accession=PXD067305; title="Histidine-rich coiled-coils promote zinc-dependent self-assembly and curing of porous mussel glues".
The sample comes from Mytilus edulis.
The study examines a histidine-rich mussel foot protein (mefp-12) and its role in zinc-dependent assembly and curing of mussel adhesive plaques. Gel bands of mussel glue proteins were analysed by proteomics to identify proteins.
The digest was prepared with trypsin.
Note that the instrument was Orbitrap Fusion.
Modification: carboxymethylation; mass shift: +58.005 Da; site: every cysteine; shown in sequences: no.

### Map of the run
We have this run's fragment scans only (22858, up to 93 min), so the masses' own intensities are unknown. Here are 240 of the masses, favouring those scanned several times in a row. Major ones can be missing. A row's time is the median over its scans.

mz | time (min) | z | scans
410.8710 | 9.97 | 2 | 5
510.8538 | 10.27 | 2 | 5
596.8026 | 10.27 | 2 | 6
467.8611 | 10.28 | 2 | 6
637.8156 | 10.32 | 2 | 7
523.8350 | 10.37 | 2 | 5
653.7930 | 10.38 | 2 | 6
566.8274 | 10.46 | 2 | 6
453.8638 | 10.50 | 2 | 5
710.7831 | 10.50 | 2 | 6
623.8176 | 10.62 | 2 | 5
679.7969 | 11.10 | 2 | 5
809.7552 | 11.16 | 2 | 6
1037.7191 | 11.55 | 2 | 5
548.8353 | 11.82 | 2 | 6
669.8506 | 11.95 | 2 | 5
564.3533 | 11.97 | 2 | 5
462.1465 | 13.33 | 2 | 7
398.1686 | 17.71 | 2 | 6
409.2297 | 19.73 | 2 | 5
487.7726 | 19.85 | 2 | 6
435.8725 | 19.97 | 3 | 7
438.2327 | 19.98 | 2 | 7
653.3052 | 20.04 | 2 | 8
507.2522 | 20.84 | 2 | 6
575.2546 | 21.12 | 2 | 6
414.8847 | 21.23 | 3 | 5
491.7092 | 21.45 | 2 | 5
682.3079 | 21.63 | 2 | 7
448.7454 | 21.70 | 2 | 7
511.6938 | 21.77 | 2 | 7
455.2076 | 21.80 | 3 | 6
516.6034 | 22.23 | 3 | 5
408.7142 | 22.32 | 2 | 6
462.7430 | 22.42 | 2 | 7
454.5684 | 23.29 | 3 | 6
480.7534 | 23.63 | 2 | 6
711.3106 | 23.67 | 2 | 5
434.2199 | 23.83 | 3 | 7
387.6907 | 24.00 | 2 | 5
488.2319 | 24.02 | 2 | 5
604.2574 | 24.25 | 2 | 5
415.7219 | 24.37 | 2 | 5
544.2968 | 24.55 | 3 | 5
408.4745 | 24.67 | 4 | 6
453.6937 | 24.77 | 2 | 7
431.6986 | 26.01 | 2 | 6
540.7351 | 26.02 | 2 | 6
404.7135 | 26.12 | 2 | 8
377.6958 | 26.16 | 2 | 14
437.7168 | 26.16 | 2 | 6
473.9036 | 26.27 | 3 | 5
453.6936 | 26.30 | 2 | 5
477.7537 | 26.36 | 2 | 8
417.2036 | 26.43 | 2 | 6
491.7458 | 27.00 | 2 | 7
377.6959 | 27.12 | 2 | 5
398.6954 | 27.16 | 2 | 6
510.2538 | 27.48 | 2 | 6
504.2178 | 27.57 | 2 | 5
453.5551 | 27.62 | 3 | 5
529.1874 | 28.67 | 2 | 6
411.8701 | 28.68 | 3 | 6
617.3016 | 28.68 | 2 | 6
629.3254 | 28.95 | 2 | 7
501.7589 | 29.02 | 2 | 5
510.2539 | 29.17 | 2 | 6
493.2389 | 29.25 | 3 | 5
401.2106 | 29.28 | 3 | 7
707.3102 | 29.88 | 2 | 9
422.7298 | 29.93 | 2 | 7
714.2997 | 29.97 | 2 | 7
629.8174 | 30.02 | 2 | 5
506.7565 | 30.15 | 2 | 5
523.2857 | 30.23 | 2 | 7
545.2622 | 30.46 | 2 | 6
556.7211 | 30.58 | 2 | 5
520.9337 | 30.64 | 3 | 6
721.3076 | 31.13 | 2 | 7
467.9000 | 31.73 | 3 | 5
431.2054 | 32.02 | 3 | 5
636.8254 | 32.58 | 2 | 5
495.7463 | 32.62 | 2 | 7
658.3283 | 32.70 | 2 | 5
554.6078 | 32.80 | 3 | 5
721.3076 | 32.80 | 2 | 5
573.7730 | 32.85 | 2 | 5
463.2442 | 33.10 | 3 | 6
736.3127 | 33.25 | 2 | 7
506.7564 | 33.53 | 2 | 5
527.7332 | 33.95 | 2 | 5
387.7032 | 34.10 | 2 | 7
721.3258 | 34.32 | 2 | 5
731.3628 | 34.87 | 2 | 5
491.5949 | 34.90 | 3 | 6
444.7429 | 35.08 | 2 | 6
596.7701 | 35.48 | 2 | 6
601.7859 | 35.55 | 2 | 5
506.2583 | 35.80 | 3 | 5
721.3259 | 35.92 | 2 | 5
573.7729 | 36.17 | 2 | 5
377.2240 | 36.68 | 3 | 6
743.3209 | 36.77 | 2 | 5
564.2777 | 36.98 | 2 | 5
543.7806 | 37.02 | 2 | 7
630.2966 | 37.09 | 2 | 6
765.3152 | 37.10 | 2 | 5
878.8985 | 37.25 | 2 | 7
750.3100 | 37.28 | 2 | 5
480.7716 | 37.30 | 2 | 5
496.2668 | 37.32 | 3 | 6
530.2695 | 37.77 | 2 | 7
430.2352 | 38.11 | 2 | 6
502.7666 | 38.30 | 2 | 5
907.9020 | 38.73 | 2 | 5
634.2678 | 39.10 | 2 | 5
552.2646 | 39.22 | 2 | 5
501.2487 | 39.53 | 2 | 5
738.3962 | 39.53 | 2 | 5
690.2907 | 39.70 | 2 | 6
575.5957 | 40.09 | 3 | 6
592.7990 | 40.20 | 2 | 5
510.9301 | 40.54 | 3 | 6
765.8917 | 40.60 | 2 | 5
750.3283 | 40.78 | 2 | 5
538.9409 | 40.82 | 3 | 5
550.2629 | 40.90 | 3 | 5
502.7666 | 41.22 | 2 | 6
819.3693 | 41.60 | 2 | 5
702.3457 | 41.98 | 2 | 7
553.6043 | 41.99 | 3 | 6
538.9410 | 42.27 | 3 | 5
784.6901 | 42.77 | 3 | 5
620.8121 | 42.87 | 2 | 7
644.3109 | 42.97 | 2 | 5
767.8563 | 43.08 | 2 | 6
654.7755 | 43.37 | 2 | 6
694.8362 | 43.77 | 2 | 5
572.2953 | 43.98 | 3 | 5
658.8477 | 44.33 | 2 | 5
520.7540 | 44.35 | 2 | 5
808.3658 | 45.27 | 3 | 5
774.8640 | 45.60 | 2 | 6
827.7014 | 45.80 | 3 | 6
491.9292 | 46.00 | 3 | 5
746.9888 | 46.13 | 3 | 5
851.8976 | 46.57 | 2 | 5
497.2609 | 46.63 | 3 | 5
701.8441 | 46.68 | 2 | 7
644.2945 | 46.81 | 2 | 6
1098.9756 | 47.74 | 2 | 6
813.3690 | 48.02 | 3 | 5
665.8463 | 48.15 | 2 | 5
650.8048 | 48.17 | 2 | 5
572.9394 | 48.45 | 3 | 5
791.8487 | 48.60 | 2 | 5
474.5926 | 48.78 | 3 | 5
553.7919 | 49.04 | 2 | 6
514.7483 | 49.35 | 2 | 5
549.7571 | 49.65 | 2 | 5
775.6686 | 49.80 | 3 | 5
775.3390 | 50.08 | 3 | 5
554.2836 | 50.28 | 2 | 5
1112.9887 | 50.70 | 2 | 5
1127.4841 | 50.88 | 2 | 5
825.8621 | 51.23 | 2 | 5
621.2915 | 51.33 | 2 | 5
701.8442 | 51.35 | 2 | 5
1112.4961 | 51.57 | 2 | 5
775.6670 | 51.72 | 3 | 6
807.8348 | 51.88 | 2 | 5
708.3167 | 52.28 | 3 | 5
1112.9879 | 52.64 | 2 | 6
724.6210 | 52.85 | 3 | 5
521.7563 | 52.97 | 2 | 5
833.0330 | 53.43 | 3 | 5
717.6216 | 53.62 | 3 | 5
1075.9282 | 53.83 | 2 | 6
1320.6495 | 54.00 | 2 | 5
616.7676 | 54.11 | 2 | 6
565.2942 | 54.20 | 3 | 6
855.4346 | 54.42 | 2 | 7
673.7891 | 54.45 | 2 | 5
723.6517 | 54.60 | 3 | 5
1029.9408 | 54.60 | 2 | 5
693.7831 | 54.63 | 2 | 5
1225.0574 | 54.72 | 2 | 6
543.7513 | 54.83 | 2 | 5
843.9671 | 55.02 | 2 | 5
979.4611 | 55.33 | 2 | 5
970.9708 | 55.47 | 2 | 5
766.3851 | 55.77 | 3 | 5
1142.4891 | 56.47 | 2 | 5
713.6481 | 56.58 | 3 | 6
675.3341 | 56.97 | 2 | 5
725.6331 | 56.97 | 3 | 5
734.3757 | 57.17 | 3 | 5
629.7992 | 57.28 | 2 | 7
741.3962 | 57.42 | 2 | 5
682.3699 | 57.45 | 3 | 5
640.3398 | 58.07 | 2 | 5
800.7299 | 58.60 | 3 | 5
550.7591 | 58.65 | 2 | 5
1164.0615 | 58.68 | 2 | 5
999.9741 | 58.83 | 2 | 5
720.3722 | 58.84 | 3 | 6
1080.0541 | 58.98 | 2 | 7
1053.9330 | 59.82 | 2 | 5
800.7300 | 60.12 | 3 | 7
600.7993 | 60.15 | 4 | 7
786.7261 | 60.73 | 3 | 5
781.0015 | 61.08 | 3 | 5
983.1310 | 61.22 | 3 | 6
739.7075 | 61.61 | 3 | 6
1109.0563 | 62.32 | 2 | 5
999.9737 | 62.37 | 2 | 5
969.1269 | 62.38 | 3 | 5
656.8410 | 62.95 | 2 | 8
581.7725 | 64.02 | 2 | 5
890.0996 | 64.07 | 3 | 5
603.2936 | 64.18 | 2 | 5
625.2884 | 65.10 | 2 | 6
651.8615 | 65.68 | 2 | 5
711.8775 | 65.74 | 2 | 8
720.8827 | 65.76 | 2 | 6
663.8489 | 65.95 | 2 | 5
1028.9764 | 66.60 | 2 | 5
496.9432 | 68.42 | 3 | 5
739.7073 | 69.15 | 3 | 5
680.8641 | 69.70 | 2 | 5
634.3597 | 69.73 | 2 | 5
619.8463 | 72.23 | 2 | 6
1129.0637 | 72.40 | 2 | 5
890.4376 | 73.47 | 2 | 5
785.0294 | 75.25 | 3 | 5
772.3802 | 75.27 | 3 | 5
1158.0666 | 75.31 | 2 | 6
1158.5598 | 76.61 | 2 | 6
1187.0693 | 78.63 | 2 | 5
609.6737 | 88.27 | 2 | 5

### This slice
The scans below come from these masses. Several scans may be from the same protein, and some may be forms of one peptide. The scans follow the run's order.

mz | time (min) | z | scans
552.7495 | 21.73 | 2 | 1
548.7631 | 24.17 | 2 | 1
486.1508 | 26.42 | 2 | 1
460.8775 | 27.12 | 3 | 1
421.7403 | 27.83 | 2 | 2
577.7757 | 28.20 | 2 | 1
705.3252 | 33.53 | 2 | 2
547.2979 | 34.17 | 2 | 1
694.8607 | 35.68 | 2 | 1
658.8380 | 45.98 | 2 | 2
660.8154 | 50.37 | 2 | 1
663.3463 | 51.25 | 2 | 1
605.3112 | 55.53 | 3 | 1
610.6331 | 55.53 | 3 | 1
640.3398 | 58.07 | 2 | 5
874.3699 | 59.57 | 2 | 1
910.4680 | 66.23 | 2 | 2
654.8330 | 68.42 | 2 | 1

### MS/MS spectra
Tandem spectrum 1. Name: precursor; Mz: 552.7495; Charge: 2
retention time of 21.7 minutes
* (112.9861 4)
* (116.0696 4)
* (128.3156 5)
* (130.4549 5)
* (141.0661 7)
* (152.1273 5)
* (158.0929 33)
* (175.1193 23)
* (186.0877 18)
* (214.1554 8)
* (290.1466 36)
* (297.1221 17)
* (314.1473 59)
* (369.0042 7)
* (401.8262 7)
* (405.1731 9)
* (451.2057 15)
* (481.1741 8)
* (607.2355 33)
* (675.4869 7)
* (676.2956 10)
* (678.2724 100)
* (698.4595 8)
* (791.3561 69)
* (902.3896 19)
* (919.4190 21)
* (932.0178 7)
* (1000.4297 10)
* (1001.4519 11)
Rank 1: NAQIASDDDR
Confidence: very strong
From: Uncharacterized protein (MEDL_23928, A0A8S3RK78)
Assigned peaks: {"175.1193": "y1", "290.1466": "y2", "405.1731": "y3", "607.2355": "y5", "678.2724": "y6", "791.3561": "y7", "919.4190": "y8", "186.0877": "b2", "314.1473": "b3", "902.3896": "y8-NH3", "451.2057": "y8-H2O(2+)", "297.1221": "b3-NH3", "158.0929": "a2"}

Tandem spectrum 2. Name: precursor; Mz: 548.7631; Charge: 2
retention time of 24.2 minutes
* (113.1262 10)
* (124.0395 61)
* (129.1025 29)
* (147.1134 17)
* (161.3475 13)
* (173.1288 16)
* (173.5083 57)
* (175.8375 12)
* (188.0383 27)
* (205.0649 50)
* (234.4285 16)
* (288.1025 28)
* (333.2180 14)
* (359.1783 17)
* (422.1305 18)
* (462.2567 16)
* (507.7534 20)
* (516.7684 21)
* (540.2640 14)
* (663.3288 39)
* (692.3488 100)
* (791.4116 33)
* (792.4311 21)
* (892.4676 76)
Rank 1: GM[Oxidation]TVTEESVK
Confidence: very strong
From: Apextrin C-terminal domain-containing protein (MEDL_28645, A0A8S3S6C6)
Assigned peaks: {"147.1134": "y1", "333.2180": "y3", "462.2567": "y4", "692.3488": "y6", "791.4116": "y7", "892.4676": "y8", "205.0649": "b2", "129.1025": "y1-H2O", "288.1025": "b3-H2O", "516.7684": "prec-CH4SO(2+)"}

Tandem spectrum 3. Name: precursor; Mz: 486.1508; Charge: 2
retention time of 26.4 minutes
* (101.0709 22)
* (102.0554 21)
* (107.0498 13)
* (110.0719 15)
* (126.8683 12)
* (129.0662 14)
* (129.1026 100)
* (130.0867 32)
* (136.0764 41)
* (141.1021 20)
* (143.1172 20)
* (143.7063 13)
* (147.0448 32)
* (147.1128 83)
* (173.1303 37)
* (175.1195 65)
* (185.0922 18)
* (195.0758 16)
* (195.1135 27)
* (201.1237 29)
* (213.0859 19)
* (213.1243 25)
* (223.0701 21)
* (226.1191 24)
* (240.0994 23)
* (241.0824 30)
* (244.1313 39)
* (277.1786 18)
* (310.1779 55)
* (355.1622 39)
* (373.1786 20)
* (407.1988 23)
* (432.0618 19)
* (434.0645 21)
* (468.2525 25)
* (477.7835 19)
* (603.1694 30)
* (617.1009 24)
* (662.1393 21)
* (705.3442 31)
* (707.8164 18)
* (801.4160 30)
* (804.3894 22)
Rank 1: no peptide assigned

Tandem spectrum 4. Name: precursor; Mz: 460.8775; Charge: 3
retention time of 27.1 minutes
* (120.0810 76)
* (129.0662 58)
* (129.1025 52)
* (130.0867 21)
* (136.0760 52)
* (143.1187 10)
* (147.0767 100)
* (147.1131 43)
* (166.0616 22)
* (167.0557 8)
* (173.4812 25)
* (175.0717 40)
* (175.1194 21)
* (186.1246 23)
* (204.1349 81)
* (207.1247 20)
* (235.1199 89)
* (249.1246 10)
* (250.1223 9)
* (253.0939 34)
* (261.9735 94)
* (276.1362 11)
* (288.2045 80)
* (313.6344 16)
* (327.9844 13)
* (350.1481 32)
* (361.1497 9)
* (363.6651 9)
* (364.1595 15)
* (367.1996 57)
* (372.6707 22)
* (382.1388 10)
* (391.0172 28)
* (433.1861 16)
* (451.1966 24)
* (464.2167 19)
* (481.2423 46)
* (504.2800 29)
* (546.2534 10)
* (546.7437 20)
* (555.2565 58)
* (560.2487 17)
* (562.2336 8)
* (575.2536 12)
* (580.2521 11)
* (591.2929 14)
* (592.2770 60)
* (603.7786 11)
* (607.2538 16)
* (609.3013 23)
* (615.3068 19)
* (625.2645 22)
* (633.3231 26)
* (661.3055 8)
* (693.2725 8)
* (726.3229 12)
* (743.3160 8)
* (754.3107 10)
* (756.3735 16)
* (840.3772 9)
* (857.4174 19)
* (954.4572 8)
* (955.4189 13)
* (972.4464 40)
Rank 1: SSPHDTFQNYGK
Confidence: very strong
From: HSP90B (MEDL_30224, A0A8S3SEB5)
Assigned peaks: {"147.1131": "y1", "204.1349": "y2", "367.1996": "y3", "481.2423": "y4", "609.3013": "y5", "756.3735": "y6", "857.4174": "y7", "972.4464": "y8", "555.2565": "y9(2+)", "603.7786": "y10(2+)", "175.0717": "b2", "625.2645": "b6", "129.1025": "y1-H2O", "130.0867": "y1-NH3", "186.1246": "y2-H2O", "464.2167": "y4-NH3", "592.2770": "y5-NH3", "955.4189": "y8-NH3", "546.2534": "y9-H2O(2+)", "546.7437": "y9-NH3(2+)", "607.2538": "b6-H2O", "754.3107": "b7-H2O", "147.0767": "a2", "207.1247": "internal PH-CO", "235.1199": "internal PH", "249.1246": "internal TF", "253.0939": "internal HD", "276.1362": "internal FQ", "350.1481": "internal PHD", "451.1966": "internal PHDT", "726.3229": "internal PHDTFQ", "120.0810": "imm F", "136.0760": "imm Y"}

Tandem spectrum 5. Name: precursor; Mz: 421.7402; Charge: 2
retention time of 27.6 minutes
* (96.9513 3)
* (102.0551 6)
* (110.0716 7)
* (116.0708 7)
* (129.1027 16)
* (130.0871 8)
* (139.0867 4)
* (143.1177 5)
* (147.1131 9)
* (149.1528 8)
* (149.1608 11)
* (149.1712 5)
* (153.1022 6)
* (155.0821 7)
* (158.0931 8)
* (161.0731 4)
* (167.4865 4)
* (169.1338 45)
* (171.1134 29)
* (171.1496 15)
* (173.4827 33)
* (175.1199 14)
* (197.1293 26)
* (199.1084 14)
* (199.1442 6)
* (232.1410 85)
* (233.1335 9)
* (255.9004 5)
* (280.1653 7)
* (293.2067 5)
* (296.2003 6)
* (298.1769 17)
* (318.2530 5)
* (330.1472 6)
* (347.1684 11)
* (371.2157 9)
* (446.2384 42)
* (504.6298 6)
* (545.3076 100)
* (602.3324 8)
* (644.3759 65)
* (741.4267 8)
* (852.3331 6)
Rank 1: TPVVVDGR
Confidence: very strong
From: COL6A (MEDL_1132, A0A8S3PPC0)
Assigned peaks: {"175.1199": "y1", "232.1410": "y2", "347.1684": "y3", "446.2384": "y4", "545.3076": "y5", "644.3759": "y6", "741.4267": "y7", "371.2157": "y7(2+)", "199.1084": "b2", "298.1769": "b3", "158.0931": "y1-NH3", "280.1653": "b3-H2O", "171.1134": "a2", "169.1338": "internal PV-CO", "171.1496": "internal VV-CO", "197.1293": "internal PV", "199.1442": "internal VV", "296.2003": "internal PVV"}

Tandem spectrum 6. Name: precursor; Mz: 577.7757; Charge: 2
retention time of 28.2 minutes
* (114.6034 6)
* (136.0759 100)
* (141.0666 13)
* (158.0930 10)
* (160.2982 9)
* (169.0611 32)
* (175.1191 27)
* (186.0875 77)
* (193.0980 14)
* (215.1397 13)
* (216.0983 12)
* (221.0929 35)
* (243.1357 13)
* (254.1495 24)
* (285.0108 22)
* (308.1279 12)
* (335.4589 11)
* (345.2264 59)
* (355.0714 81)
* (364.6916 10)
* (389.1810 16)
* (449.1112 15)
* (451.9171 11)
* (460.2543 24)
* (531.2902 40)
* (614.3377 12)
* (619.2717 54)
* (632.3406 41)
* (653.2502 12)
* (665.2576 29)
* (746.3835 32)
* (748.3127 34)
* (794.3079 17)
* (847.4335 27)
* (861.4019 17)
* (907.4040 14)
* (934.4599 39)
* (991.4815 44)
Rank 1: YGSTNTADGLR
Confidence: very strong
From: COL6A (MEDL_1132, A0A8S3PPC0)
Assigned peaks: {"175.1191": "y1", "345.2264": "y3", "460.2543": "y4", "531.2902": "y5", "632.3406": "y6", "746.3835": "y7", "847.4335": "y8", "934.4599": "y9", "991.4815": "y10", "221.0929": "b2", "308.1279": "b3", "158.0930": "y1-NH3", "614.3377": "y6-H2O", "364.6916": "y7-H2O(2+)", "193.0980": "a2", "216.0983": "internal TN", "136.0759": "imm Y"}

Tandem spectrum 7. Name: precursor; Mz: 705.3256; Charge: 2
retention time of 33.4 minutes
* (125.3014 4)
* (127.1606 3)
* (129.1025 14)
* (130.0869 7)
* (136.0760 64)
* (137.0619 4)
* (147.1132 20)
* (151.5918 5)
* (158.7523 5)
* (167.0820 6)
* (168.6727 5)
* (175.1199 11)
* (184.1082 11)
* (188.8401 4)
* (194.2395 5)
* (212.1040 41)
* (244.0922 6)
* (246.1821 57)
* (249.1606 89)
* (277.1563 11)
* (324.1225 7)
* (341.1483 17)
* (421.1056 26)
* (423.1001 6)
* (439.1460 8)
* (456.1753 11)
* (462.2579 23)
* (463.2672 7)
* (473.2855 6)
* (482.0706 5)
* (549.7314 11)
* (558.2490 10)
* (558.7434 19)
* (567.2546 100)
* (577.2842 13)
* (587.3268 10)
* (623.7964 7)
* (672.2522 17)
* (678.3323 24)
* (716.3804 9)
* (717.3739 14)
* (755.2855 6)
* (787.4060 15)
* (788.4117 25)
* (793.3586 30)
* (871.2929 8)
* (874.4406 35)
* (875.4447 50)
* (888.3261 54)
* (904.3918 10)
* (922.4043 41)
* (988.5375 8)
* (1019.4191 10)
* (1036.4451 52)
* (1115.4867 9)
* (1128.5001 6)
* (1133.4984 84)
Rank 1: YLPNEDTDTDVK
Confidence: very strong
From: Uncharacterized protein (MEDL_7520, A0A8S3QCA1)
Assigned peaks: {"147.1132": "y1", "246.1821": "y2", "462.2579": "y4", "577.2842": "y5", "678.3323": "y6", "793.3586": "y7", "922.4043": "y8", "1036.4451": "y9", "1133.4984": "y10", "567.2546": "y10(2+)", "623.7964": "y11(2+)", "277.1563": "b2", "129.1025": "y1-H2O", "130.0869": "y1-NH3", "904.3918": "y8-H2O", "1019.4191": "y9-NH3", "1115.4867": "y10-H2O", "558.2490": "y10-H2O(2+)", "558.7434": "y10-NH3(2+)", "249.1606": "a2", "184.1082": "internal PN-CO", "212.1040": "internal PN", "244.0922": "internal NE", "341.1483": "internal PNE", "456.1753": "internal PNED", "672.2522": "internal PNEDTD", "136.0760": "imm Y"}

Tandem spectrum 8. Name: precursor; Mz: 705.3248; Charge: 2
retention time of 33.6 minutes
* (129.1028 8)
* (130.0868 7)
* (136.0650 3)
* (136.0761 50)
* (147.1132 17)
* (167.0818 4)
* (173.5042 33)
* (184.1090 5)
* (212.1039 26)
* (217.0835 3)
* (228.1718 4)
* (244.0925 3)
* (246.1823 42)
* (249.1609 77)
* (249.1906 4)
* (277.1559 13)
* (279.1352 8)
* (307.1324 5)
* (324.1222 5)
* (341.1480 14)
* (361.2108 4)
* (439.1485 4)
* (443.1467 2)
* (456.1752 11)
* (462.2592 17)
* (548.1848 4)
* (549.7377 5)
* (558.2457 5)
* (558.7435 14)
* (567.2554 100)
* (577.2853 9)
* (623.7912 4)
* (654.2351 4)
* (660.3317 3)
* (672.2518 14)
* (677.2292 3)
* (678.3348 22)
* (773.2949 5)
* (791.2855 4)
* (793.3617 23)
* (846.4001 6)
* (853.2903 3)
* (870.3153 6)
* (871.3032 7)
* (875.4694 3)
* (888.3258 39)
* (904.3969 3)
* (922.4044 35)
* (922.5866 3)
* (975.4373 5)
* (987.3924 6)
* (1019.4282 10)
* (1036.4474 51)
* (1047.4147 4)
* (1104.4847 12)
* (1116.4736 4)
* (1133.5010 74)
The same precursor as scan 7 and at about the same time. Recurring here: scan 7's y5, y6, y7, y8, y9, y10, y10(2+) and y11(2+).
Rank 1: YLPNEDTDTDVK
Confidence: very strong
From: Uncharacterized protein (MEDL_7520, A0A8S3QCA1)
Assigned peaks: {"147.1132": "y1", "246.1823": "y2", "361.2108": "y3", "462.2592": "y4", "577.2853": "y5", "678.3348": "y6", "793.3617": "y7", "922.4044": "y8", "1036.4474": "y9", "1133.5010": "y10", "567.2554": "y10(2+)", "623.7912": "y11(2+)", "277.1559": "b2", "129.1028": "y1-H2O", "130.0868": "y1-NH3", "228.1718": "y2-H2O", "904.3969": "y8-H2O", "1019.4282": "y9-NH3", "1116.4736": "y10-NH3", "558.2457": "y10-H2O(2+)", "558.7435": "y10-NH3(2+)", "249.1609": "a2", "184.1090": "internal PN-CO", "212.1039": "internal PN", "217.0835": "internal DT", "244.0925": "internal NE", "341.1480": "internal PNE", "456.1752": "internal PNED", "672.2518": "internal PNEDTD", "136.0761": "imm Y"}

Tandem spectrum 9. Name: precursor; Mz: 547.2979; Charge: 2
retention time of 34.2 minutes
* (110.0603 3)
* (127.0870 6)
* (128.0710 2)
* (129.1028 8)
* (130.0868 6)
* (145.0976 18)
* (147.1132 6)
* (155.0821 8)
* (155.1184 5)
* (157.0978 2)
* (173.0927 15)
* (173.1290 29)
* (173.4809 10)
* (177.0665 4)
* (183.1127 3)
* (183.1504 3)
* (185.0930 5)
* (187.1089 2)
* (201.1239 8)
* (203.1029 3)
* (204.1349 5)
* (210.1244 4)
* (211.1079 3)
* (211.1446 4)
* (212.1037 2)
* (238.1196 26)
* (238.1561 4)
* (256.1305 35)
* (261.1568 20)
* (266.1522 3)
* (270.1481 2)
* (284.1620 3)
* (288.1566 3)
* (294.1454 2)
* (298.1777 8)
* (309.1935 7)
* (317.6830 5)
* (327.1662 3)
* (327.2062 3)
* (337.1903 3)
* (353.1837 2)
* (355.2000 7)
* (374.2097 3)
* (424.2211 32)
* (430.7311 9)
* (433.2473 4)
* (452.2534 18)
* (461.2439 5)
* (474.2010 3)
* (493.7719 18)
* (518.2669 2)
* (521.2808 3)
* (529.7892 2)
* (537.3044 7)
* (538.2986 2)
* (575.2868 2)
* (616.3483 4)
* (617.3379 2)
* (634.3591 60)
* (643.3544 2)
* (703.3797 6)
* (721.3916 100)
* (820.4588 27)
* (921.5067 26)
Rank 1: ATTVSPLYGGK
Confidence: very strong
From: Uncharacterized protein (MEDL_7520, A0A8S3QCA1)
Assigned peaks: {"147.1132": "y1", "204.1349": "y2", "261.1568": "y3", "424.2211": "y4", "537.3044": "y5", "634.3591": "y6", "317.6830": "y6(2+)", "721.3916": "y7", "820.4588": "y8", "921.5067": "y9", "173.0927": "b2", "129.1028": "y1-H2O", "130.0868": "y1-NH3", "187.1089": "y2-NH3", "617.3379": "y6-NH3", "703.3797": "y7-H2O", "452.2534": "y9-H2O(2+)", "155.0821": "b2-H2O", "256.1305": "b3-H2O", "355.2000": "b4-H2O", "145.0976": "a2", "538.2986": "prec-H2O(2+)", "157.0978": "internal SP-CO", "173.1290": "internal TV-CO", "183.1127": "internal TV-H2O", "183.1504": "internal PL-CO", "185.0930": "internal SP", "201.1239": "internal TV", "203.1029": "internal TT", "211.1446": "internal PL", "266.1522": "internal VSP-H2O", "270.1481": "internal TVS-H2O", "284.1620": "internal VSP", "288.1566": "internal TVS", "298.1777": "internal SPL", "374.2097": "internal PLY", "461.2439": "internal SPLY"}

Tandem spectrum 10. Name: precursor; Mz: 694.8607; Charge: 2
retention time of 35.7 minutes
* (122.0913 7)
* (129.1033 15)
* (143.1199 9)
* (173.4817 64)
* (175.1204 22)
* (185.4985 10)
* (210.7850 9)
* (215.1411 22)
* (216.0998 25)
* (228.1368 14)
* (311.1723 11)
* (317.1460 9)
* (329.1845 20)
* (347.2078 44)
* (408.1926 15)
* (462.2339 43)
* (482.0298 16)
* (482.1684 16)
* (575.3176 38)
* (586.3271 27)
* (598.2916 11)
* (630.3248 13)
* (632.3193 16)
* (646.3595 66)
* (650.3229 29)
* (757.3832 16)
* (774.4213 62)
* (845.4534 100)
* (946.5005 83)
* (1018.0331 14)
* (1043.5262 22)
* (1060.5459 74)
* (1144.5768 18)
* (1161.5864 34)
Rank 1: GGITNTAQAIDTAR
Confidence: very strong
From: COL6A (MEDL_1132, A0A8S3PPC0)
Assigned peaks: {"175.1204": "y1", "347.2078": "y3", "462.2339": "y4", "575.3176": "y5", "646.3595": "y6", "774.4213": "y7", "845.4534": "y8", "946.5005": "y9", "1060.5459": "y10", "1161.5864": "y11", "228.1368": "b3", "329.1845": "b4", "757.3832": "y7-NH3", "1043.5262": "y10-NH3", "1144.5768": "y11-NH3", "311.1723": "b4-H2O", "598.2916": "b7-NH3", "215.1411": "internal IT", "216.0998": "internal TN", "317.1460": "internal TNT"}

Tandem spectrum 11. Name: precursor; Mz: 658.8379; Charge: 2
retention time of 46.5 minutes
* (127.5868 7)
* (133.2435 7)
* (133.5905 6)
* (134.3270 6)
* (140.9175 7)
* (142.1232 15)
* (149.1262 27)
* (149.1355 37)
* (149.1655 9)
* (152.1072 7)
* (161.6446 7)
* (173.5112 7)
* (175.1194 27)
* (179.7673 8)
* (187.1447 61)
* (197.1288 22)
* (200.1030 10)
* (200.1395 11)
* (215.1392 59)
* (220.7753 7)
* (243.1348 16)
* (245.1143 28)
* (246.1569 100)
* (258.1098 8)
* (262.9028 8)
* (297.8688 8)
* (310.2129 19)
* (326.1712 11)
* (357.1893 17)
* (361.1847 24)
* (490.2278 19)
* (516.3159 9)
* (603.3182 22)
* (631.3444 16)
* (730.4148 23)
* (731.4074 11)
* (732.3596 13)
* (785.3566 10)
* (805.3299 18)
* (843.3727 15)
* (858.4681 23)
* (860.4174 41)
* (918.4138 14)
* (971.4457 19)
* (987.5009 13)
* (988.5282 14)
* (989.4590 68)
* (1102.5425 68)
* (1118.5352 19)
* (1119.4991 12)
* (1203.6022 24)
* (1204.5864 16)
Rank 1: LTDEQVDDIIR
Confidence: very strong
From: MYL6 (MEDL_20432, A0A8S3RD45)
Assigned peaks: {"175.1194": "y1", "516.3159": "y4", "631.3444": "y5", "730.4148": "y6", "858.4681": "y7", "987.5009": "y8", "1102.5425": "y9", "1203.6022": "y10", "215.1392": "b2", "357.1893": "y6-NH3(2+)", "197.1288": "b2-H2O", "187.1447": "a2"}

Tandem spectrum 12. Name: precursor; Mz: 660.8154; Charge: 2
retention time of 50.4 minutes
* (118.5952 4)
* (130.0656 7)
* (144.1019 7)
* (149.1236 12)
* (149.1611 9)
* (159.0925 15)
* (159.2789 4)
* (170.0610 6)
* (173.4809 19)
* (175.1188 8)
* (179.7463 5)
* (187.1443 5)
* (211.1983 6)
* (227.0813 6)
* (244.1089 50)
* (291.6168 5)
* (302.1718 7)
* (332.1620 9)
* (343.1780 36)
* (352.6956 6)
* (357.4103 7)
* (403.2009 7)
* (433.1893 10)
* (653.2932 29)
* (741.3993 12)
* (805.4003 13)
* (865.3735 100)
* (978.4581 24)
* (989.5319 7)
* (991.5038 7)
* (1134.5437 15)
Rank 1: WGVLPDGEYER
Confidence: very strong
From: Apextrin C-terminal domain-containing protein (MEDL_28645, A0A8S3S6C6)
Assigned peaks: {"175.1188": "y1", "653.2932": "y5", "865.3735": "y7", "433.1893": "y7(2+)", "978.4581": "y8", "1134.5437": "y10", "244.1089": "b2", "343.1780": "b3", "159.0925": "imm W"}

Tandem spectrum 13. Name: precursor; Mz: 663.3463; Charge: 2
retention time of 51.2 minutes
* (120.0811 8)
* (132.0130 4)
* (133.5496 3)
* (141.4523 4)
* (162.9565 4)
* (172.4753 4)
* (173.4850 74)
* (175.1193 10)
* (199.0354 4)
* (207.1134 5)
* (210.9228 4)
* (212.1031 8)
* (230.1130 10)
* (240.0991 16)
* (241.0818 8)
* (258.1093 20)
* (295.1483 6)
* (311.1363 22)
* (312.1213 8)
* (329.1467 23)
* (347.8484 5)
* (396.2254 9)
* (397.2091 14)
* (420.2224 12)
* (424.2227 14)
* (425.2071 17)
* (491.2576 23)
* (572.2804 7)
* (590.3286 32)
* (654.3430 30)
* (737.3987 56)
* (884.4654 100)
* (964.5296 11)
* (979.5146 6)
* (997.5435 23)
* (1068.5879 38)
Rank 1: QEAIFFVAGTSR
Confidence: very strong
From: HSP90B (MEDL_30224, A0A8S3SEB5)
Assigned peaks: {"175.1193": "y1", "420.2224": "y4", "491.2576": "y5", "590.3286": "y6", "737.3987": "y7", "884.4654": "y8", "997.5435": "y9", "1068.5879": "y10", "258.1093": "b2", "329.1467": "b3", "240.0991": "b2-H2O", "241.0818": "b2-NH3", "311.1363": "b3-H2O", "312.1213": "b3-NH3", "424.2227": "b4-H2O", "425.2071": "b4-NH3", "230.1130": "a2", "654.3430": "prec-H2O(2+)", "120.0811": "imm F"}

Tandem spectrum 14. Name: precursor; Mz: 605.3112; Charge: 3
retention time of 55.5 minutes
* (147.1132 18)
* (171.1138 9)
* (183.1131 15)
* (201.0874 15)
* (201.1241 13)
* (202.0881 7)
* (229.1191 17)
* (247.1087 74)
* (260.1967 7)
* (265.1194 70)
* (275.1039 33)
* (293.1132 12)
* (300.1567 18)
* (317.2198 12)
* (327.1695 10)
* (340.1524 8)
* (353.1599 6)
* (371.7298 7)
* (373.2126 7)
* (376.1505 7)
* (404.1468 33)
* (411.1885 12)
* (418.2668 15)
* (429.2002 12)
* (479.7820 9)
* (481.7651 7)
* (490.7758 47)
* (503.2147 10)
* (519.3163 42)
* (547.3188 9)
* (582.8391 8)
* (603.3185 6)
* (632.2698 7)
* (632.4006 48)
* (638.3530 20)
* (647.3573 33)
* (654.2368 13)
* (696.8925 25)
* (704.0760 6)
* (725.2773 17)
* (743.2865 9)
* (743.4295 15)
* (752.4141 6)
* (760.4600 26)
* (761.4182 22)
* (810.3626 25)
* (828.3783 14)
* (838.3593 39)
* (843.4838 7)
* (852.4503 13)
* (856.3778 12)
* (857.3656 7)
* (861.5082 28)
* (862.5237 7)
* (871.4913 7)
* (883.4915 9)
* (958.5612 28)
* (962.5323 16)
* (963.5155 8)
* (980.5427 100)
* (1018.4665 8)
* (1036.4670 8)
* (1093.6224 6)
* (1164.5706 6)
Rank 1: unidentified

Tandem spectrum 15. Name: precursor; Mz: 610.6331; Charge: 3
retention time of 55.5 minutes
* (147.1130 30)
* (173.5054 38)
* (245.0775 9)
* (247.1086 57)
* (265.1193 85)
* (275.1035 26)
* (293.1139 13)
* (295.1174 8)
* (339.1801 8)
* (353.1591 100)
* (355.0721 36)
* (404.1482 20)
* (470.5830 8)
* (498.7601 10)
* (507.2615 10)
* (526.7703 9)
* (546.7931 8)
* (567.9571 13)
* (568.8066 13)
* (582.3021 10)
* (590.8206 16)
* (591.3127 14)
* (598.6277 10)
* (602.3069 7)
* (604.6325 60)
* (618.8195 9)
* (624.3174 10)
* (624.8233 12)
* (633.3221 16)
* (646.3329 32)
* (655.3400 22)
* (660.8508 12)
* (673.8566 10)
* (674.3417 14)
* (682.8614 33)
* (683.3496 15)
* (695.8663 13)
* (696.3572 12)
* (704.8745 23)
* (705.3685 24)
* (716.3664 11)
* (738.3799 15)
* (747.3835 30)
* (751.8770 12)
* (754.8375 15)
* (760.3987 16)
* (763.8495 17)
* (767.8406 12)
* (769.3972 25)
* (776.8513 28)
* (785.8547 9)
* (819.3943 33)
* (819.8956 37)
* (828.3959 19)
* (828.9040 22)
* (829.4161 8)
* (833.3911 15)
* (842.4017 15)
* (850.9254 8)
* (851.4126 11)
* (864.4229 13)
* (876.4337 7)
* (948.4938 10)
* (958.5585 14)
Rank 1: EYEVEAIPTQITTGLK with a calcium ion in place of two protons (+37.947 Da); the site is not settled
Confidence: very weak
From: Uncharacterized protein (MEDL_7520, A0A8S3QCA1), if the peptide is right
Assigned peaks: {"147.1130": "y1", "958.5585": "y9", "655.3400": "y12(2+)", "704.8745": "y13(2+)", "769.3972": "y14(2+)", "850.9254": "y15(2+)", "293.1139": "b2", "646.3329": "y12-H2O(2+)", "695.8663": "y13-H2O(2+)", "696.3572": "y13-NH3(2+)", "275.1035": "b2-H2O", "404.1482": "b3-H2O", "265.1193": "a2", "604.6325": "prec-H2O(3+)"}

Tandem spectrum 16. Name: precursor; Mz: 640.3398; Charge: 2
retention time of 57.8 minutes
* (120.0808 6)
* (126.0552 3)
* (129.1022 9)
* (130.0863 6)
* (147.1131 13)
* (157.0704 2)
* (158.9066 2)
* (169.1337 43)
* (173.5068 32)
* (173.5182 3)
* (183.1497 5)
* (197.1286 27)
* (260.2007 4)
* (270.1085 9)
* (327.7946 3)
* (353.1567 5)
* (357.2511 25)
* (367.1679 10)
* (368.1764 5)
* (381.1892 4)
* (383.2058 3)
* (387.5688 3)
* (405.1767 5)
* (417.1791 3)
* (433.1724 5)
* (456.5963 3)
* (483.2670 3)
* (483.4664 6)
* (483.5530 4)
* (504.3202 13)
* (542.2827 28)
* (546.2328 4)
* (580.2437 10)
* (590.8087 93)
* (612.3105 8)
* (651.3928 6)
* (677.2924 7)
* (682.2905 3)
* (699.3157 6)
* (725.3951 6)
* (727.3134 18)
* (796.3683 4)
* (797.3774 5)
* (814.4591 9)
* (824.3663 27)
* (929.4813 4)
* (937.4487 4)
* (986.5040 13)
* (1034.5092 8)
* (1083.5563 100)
Rank 1: VPPGDYFFPIK
Confidence: very strong
From: Uncharacterized protein (MEDL_7520, A0A8S3QCA1)
Assigned peaks: {"147.1131": "y1", "260.2007": "y2", "357.2511": "y3", "504.3202": "y4", "651.3928": "y5", "814.4591": "y6", "929.4813": "y7", "986.5040": "y8", "1083.5563": "y9", "542.2827": "y9(2+)", "590.8087": "y10(2+)", "197.1286": "b2", "129.1022": "y1-H2O", "130.0863": "y1-NH3", "169.1337": "a2", "270.1085": "internal PGD", "433.1724": "internal PGDY", "580.2437": "internal PGDYF", "677.2924": "internal PPGDYF", "727.3134": "internal PGDYFF", "120.0808": "imm F"}

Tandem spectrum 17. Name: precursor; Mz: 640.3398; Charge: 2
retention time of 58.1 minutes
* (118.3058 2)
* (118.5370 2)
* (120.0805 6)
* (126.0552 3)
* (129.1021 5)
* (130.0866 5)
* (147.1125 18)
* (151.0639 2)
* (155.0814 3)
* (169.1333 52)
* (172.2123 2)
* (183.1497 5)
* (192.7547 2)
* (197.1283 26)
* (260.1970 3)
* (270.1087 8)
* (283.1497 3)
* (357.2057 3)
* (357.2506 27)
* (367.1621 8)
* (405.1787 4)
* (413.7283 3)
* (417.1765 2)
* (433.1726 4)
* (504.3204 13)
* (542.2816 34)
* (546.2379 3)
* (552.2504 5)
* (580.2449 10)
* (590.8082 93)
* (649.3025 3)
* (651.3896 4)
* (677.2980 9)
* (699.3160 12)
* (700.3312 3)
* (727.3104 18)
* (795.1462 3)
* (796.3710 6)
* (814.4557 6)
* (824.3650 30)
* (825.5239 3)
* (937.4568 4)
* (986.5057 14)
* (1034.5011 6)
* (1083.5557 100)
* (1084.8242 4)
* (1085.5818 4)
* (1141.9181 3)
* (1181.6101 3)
The same precursor as scan 16 and at about the same time. Recurring here: scan 16's y3, y4, y5, y6, y8, y9, y9(2+) and y10(2+).
Rank 1: VPPGDYFFPIK
Confidence: very strong
From: Uncharacterized protein (MEDL_7520, A0A8S3QCA1)
Assigned peaks: {"147.1125": "y1", "260.1970": "y2", "357.2506": "y3", "504.3204": "y4", "651.3896": "y5", "814.4557": "y6", "986.5057": "y8", "1083.5557": "y9", "542.2816": "y9(2+)", "590.8082": "y10(2+)", "197.1283": "b2", "129.1021": "y1-H2O", "130.0866": "y1-NH3", "169.1333": "a2", "155.0814": "internal PG", "270.1087": "internal PGD", "367.1621": "internal PPGD", "433.1726": "internal PGDY", "580.2449": "internal PGDYF", "677.2980": "internal PPGDYF", "727.3104": "internal PGDYFF", "120.0805": "imm F"}

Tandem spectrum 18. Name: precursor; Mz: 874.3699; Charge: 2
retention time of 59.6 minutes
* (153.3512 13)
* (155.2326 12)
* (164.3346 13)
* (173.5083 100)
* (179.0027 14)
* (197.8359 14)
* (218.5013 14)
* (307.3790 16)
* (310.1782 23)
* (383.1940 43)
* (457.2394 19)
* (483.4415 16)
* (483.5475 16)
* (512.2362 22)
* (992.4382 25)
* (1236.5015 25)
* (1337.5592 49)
Rank 1: [Gln->pyro-Glu]-QADITDEEYNEFYK
Confidence: strong
From: HSP90B (MEDL_30224, A0A8S3SEB5)
Assigned peaks: {"310.1782": "y2", "457.2394": "y3", "992.4382": "y7", "1236.5015": "y9", "1337.5592": "y10", "512.2362": "b5"}

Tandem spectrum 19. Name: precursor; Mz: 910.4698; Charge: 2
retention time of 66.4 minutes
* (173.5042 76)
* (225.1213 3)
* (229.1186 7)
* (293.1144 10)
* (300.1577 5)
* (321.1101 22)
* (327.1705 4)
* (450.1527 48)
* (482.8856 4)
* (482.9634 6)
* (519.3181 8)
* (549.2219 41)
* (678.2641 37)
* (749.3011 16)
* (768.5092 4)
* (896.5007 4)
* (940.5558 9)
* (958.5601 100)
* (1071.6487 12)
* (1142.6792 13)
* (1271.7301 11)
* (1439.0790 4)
Rank 1: [Formyl]-EYEVEAIPTQITTGLK
Confidence: weak
From: Uncharacterized protein (MEDL_7520, A0A8S3QCA1), if the peptide is right
Assigned peaks: {"519.3181": "y5", "958.5601": "y9", "1071.6487": "y10", "1142.6792": "y11", "1271.7301": "y12", "321.1101": "b2", "450.1527": "b3", "549.2219": "b4", "678.2641": "b5", "749.3011": "b6", "940.5558": "y9-H2O", "293.1144": "a2", "229.1186": "internal EV", "300.1577": "internal VEA", "327.1705": "internal PTQ"}

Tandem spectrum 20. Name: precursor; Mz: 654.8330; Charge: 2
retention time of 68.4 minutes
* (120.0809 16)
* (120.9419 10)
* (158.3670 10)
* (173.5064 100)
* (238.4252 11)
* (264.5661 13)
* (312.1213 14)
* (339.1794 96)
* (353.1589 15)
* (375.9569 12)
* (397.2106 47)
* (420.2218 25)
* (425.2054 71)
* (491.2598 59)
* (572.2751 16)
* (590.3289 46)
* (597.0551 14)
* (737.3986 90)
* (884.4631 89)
Compared with scan 13, the neutral mass is about 17.03 Da lighter. Recurring here: scan 13's y4, y5, y6, y7 and y8. Moved by the same mass: that scan's b3 to 312.1213.
Rank 1: [Gln->pyro-Glu]-QEAIFFVAGTSR
Confidence: very strong
From: HSP90B (MEDL_30224, A0A8S3SEB5)
Assigned peaks: {"420.2218": "y4", "491.2598": "y5", "590.3289": "y6", "737.3986": "y7", "884.4631": "y8", "312.1213": "b3", "425.2054": "b4", "572.2751": "b5", "397.2106": "a4", "120.0809": "imm F"}

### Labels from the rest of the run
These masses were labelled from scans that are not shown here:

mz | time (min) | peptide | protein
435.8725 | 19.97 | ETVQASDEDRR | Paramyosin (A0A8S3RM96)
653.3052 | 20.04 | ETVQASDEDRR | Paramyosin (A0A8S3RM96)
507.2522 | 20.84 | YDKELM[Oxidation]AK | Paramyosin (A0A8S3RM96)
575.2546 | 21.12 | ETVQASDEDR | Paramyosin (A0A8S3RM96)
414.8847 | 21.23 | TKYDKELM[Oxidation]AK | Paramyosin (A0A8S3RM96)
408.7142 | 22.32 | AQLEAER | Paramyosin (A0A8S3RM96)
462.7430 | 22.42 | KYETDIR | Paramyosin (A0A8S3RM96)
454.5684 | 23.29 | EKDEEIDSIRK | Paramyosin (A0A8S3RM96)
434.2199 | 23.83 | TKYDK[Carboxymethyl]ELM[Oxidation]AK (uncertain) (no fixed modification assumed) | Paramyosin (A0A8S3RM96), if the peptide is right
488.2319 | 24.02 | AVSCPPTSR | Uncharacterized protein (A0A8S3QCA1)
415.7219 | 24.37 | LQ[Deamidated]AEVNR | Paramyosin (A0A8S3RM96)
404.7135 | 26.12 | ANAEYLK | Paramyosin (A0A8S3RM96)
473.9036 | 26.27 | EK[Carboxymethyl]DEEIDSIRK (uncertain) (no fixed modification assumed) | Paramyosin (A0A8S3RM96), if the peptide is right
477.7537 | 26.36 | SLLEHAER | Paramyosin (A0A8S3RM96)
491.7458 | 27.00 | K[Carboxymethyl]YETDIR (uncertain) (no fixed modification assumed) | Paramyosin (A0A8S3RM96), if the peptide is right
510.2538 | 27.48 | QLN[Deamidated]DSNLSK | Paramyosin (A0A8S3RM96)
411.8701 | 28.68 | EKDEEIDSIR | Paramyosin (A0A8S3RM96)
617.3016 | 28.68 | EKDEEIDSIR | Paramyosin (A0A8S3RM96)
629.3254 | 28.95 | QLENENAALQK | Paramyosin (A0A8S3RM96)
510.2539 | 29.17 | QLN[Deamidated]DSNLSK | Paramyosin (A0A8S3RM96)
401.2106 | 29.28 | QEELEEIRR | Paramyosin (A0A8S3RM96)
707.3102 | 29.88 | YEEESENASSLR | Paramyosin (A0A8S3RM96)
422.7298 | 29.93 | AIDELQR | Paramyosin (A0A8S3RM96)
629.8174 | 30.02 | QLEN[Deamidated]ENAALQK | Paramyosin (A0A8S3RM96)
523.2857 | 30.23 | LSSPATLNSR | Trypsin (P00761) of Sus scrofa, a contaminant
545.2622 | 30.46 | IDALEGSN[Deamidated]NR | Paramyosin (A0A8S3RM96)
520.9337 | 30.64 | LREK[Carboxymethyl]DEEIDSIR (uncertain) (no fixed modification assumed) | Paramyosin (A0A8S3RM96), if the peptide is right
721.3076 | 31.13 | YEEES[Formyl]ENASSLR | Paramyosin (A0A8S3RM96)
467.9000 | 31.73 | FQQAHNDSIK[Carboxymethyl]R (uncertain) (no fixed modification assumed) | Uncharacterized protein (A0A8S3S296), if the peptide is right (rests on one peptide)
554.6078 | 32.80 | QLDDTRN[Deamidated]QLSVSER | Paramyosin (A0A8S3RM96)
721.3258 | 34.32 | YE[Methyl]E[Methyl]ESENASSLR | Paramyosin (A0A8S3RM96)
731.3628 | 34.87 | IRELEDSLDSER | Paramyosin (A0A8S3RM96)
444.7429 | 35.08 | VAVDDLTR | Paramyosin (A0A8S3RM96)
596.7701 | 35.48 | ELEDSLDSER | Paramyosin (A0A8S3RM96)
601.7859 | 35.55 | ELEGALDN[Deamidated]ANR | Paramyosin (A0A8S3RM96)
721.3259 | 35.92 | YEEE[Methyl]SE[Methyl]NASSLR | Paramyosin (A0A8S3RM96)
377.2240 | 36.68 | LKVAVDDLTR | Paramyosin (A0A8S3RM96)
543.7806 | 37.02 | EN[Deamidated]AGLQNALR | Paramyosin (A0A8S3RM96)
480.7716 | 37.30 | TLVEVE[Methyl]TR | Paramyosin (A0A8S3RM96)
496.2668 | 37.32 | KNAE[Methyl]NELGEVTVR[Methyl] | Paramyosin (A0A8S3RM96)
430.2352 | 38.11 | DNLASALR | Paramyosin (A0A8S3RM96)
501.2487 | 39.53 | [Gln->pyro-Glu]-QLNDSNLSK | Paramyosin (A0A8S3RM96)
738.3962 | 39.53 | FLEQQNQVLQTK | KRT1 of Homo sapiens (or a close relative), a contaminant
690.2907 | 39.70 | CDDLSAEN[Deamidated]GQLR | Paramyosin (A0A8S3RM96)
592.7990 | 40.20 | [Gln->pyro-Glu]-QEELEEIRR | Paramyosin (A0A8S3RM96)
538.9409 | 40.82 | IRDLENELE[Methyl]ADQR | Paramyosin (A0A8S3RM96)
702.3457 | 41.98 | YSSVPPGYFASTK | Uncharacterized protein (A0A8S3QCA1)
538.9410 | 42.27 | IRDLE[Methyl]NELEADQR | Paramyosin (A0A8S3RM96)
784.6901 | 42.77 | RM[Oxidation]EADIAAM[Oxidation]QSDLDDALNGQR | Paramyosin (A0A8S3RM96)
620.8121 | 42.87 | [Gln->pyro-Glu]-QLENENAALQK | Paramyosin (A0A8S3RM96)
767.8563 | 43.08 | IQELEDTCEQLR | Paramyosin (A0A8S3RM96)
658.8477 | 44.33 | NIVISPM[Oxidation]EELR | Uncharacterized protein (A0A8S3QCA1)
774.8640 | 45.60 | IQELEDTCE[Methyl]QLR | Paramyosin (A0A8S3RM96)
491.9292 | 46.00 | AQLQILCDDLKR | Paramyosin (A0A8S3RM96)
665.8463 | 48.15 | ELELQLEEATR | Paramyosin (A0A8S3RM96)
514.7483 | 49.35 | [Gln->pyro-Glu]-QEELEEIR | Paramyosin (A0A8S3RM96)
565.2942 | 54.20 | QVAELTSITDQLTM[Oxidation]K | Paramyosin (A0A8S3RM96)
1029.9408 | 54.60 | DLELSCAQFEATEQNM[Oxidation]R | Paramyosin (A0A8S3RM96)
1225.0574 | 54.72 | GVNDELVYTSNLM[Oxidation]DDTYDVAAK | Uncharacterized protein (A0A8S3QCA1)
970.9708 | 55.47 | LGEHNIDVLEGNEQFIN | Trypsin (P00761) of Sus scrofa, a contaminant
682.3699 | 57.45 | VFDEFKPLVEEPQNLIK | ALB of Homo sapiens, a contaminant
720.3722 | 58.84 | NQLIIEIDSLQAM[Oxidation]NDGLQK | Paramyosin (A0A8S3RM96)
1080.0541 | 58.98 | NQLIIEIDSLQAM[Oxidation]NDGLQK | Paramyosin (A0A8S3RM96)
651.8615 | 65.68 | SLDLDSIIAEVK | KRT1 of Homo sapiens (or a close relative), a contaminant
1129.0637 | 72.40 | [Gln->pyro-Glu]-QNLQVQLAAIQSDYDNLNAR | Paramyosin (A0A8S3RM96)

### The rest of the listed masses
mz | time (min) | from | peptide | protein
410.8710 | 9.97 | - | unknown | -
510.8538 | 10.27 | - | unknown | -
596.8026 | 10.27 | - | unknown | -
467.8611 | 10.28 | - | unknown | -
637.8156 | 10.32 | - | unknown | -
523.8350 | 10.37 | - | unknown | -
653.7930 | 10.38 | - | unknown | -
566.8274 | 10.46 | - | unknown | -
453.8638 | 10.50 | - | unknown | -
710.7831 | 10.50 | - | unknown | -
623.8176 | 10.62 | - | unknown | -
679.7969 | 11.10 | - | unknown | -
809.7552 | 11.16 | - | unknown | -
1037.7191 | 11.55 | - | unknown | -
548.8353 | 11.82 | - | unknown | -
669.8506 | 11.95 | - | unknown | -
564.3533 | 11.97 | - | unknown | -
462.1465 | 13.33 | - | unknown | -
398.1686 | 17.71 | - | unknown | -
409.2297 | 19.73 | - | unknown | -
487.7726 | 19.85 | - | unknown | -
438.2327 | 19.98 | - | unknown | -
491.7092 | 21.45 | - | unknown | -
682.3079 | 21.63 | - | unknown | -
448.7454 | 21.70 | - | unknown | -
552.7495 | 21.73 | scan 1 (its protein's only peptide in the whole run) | NAQIASDDDR | Uncharacterized protein (A0A8S3RK78) (rests on one peptide)
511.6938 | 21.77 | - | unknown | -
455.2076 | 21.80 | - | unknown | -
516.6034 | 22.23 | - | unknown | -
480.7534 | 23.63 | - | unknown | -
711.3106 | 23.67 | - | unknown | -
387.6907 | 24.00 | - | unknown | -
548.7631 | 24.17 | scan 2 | GM[Oxidation]TVTEESVK | Apextrin C-terminal domain-containing protein (A0A8S3S6C6)
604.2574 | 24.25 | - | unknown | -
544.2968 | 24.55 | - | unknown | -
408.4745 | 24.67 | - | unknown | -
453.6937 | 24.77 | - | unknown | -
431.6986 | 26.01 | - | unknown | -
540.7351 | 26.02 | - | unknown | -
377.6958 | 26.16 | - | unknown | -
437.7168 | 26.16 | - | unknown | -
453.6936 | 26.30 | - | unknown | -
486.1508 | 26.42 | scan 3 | unknown | -
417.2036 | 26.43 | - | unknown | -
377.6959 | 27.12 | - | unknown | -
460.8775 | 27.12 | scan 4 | SSPHDTFQNYGK | HSP90B (A0A8S3SEB5)
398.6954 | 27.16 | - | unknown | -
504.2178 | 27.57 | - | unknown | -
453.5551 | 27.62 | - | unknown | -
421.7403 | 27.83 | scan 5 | TPVVVDGR | COL6A (A0A8S3PPC0)
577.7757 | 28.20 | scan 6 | YGSTNTADGLR | COL6A (A0A8S3PPC0)
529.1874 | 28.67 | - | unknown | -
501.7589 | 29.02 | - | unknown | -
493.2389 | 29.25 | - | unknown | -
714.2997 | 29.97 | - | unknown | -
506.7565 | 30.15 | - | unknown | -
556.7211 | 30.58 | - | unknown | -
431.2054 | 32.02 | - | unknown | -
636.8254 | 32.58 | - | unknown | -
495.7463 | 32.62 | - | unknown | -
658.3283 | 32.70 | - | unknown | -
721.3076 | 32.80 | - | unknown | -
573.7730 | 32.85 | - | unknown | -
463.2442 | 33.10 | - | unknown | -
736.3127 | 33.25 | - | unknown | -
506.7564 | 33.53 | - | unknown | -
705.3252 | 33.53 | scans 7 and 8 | YLPNEDTDTDVK | Uncharacterized protein (A0A8S3QCA1)
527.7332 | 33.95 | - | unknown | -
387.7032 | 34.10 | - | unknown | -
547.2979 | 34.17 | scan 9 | ATTVSPLYGGK | Uncharacterized protein (A0A8S3QCA1)
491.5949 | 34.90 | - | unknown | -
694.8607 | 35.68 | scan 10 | GGITNTAQAIDTAR | COL6A (A0A8S3PPC0)
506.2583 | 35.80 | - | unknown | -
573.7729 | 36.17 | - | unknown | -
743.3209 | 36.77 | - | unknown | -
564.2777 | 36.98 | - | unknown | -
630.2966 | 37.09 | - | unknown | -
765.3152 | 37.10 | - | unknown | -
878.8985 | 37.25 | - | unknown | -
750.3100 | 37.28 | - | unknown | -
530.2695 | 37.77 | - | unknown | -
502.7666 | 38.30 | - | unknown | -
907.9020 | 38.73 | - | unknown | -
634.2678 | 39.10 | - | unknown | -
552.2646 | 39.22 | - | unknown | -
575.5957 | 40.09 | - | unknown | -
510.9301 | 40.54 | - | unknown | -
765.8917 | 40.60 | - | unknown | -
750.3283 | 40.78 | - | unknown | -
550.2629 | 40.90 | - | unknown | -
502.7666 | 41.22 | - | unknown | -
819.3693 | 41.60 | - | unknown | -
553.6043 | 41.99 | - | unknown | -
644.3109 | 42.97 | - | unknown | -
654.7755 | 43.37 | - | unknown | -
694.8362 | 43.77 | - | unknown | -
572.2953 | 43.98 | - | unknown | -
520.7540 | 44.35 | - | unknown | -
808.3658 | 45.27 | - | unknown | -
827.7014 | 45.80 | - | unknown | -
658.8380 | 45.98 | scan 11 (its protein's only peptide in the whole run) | LTDEQVDDIIR | MYL6 (A0A8S3RD45) (rests on one peptide)
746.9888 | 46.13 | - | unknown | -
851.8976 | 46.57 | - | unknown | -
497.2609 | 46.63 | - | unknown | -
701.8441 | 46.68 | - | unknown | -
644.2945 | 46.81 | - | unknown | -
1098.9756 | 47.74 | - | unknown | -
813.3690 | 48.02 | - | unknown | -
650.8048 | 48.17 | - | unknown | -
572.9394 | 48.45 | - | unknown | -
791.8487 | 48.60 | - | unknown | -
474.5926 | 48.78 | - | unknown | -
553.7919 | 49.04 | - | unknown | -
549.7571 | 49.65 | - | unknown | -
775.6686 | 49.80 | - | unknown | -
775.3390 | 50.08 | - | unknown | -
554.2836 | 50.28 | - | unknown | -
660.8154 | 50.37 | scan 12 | WGVLPDGEYER | Apextrin C-terminal domain-containing protein (A0A8S3S6C6)
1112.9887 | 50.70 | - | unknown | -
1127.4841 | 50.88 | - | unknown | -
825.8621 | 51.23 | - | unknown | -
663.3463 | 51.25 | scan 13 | QEAIFFVAGTSR | HSP90B (A0A8S3SEB5)
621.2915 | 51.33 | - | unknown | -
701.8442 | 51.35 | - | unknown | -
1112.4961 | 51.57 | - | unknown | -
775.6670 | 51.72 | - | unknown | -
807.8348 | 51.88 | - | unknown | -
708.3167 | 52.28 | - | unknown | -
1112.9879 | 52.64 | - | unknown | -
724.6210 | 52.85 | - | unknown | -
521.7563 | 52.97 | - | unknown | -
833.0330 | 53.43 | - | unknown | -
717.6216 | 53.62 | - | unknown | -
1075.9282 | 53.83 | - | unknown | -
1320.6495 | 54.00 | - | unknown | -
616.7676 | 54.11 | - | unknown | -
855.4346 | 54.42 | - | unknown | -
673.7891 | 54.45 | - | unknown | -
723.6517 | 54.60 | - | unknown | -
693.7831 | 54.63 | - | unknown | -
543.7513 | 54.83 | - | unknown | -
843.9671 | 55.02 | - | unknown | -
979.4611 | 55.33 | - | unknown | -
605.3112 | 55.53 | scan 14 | unknown | -
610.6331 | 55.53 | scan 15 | EYEVEAIPTQITTGLK with a calcium ion in place of two protons (+37.947 Da); the site is not settled (only a guess) | Uncharacterized protein (A0A8S3QCA1), if the peptide is right
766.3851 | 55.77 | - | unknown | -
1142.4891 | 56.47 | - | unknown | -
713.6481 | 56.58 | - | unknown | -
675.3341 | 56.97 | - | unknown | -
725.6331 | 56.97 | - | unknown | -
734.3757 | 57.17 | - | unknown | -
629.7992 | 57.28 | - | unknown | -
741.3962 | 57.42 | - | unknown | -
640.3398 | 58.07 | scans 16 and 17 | VPPGDYFFPIK | Uncharacterized protein (A0A8S3QCA1)
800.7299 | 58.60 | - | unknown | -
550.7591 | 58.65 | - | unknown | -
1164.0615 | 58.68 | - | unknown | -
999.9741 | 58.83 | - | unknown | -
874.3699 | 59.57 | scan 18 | [Gln->pyro-Glu]-QADITDEEYNEFYK | HSP90B (A0A8S3SEB5)
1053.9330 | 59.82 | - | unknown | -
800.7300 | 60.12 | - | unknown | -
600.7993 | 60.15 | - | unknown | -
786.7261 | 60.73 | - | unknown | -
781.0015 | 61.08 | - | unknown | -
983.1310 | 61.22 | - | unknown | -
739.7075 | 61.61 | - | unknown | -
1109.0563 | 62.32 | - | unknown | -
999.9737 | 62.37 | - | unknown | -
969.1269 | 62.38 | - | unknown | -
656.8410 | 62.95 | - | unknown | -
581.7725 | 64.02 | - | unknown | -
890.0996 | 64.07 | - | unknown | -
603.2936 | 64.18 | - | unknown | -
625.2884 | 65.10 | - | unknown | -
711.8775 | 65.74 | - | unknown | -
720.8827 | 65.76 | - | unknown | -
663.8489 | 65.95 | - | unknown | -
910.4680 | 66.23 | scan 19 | [Formyl]-EYEVEAIPTQITTGLK (only a guess) | Uncharacterized protein (A0A8S3QCA1), if the peptide is right
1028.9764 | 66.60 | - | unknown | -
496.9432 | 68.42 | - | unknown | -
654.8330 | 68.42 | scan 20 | [Gln->pyro-Glu]-QEAIFFVAGTSR | HSP90B (A0A8S3SEB5)
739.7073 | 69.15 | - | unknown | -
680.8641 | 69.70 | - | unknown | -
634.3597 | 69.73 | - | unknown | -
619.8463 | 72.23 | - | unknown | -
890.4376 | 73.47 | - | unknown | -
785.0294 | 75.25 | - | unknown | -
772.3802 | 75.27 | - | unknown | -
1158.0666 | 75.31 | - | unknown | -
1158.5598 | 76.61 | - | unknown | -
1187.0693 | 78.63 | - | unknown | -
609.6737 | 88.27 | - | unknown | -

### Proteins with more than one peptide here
- Scans 2 and 12: 2 peptides of Apextrin C-terminal domain-containing protein (MEDL_28645, A0A8S3S6C6). These scans cover residues 125-135 and 175-184 of its 209 residues.
- Scans 4, 13, 18 and 20: 3 peptides of HSP90B (MEDL_30224, A0A8S3SEB5). These scans cover residues 12-25, 57-68 and 198-209 of its 430 residues.
- Scans 5, 6 and 10: 3 peptides of COL6A (MEDL_1132, A0A8S3PPC0). These scans cover residues 1723-1736, 1888-1895 and 2133-2143 of its 2895 residues.
- Scans 7, 8, 9, 16 and 17: 3 peptides of Uncharacterized protein (MEDL_7520, A0A8S3QCA1). These scans cover residues 859-869, 895-905 and 931-942 of its 1031 residues. Scans 15 and 19 may belong here too.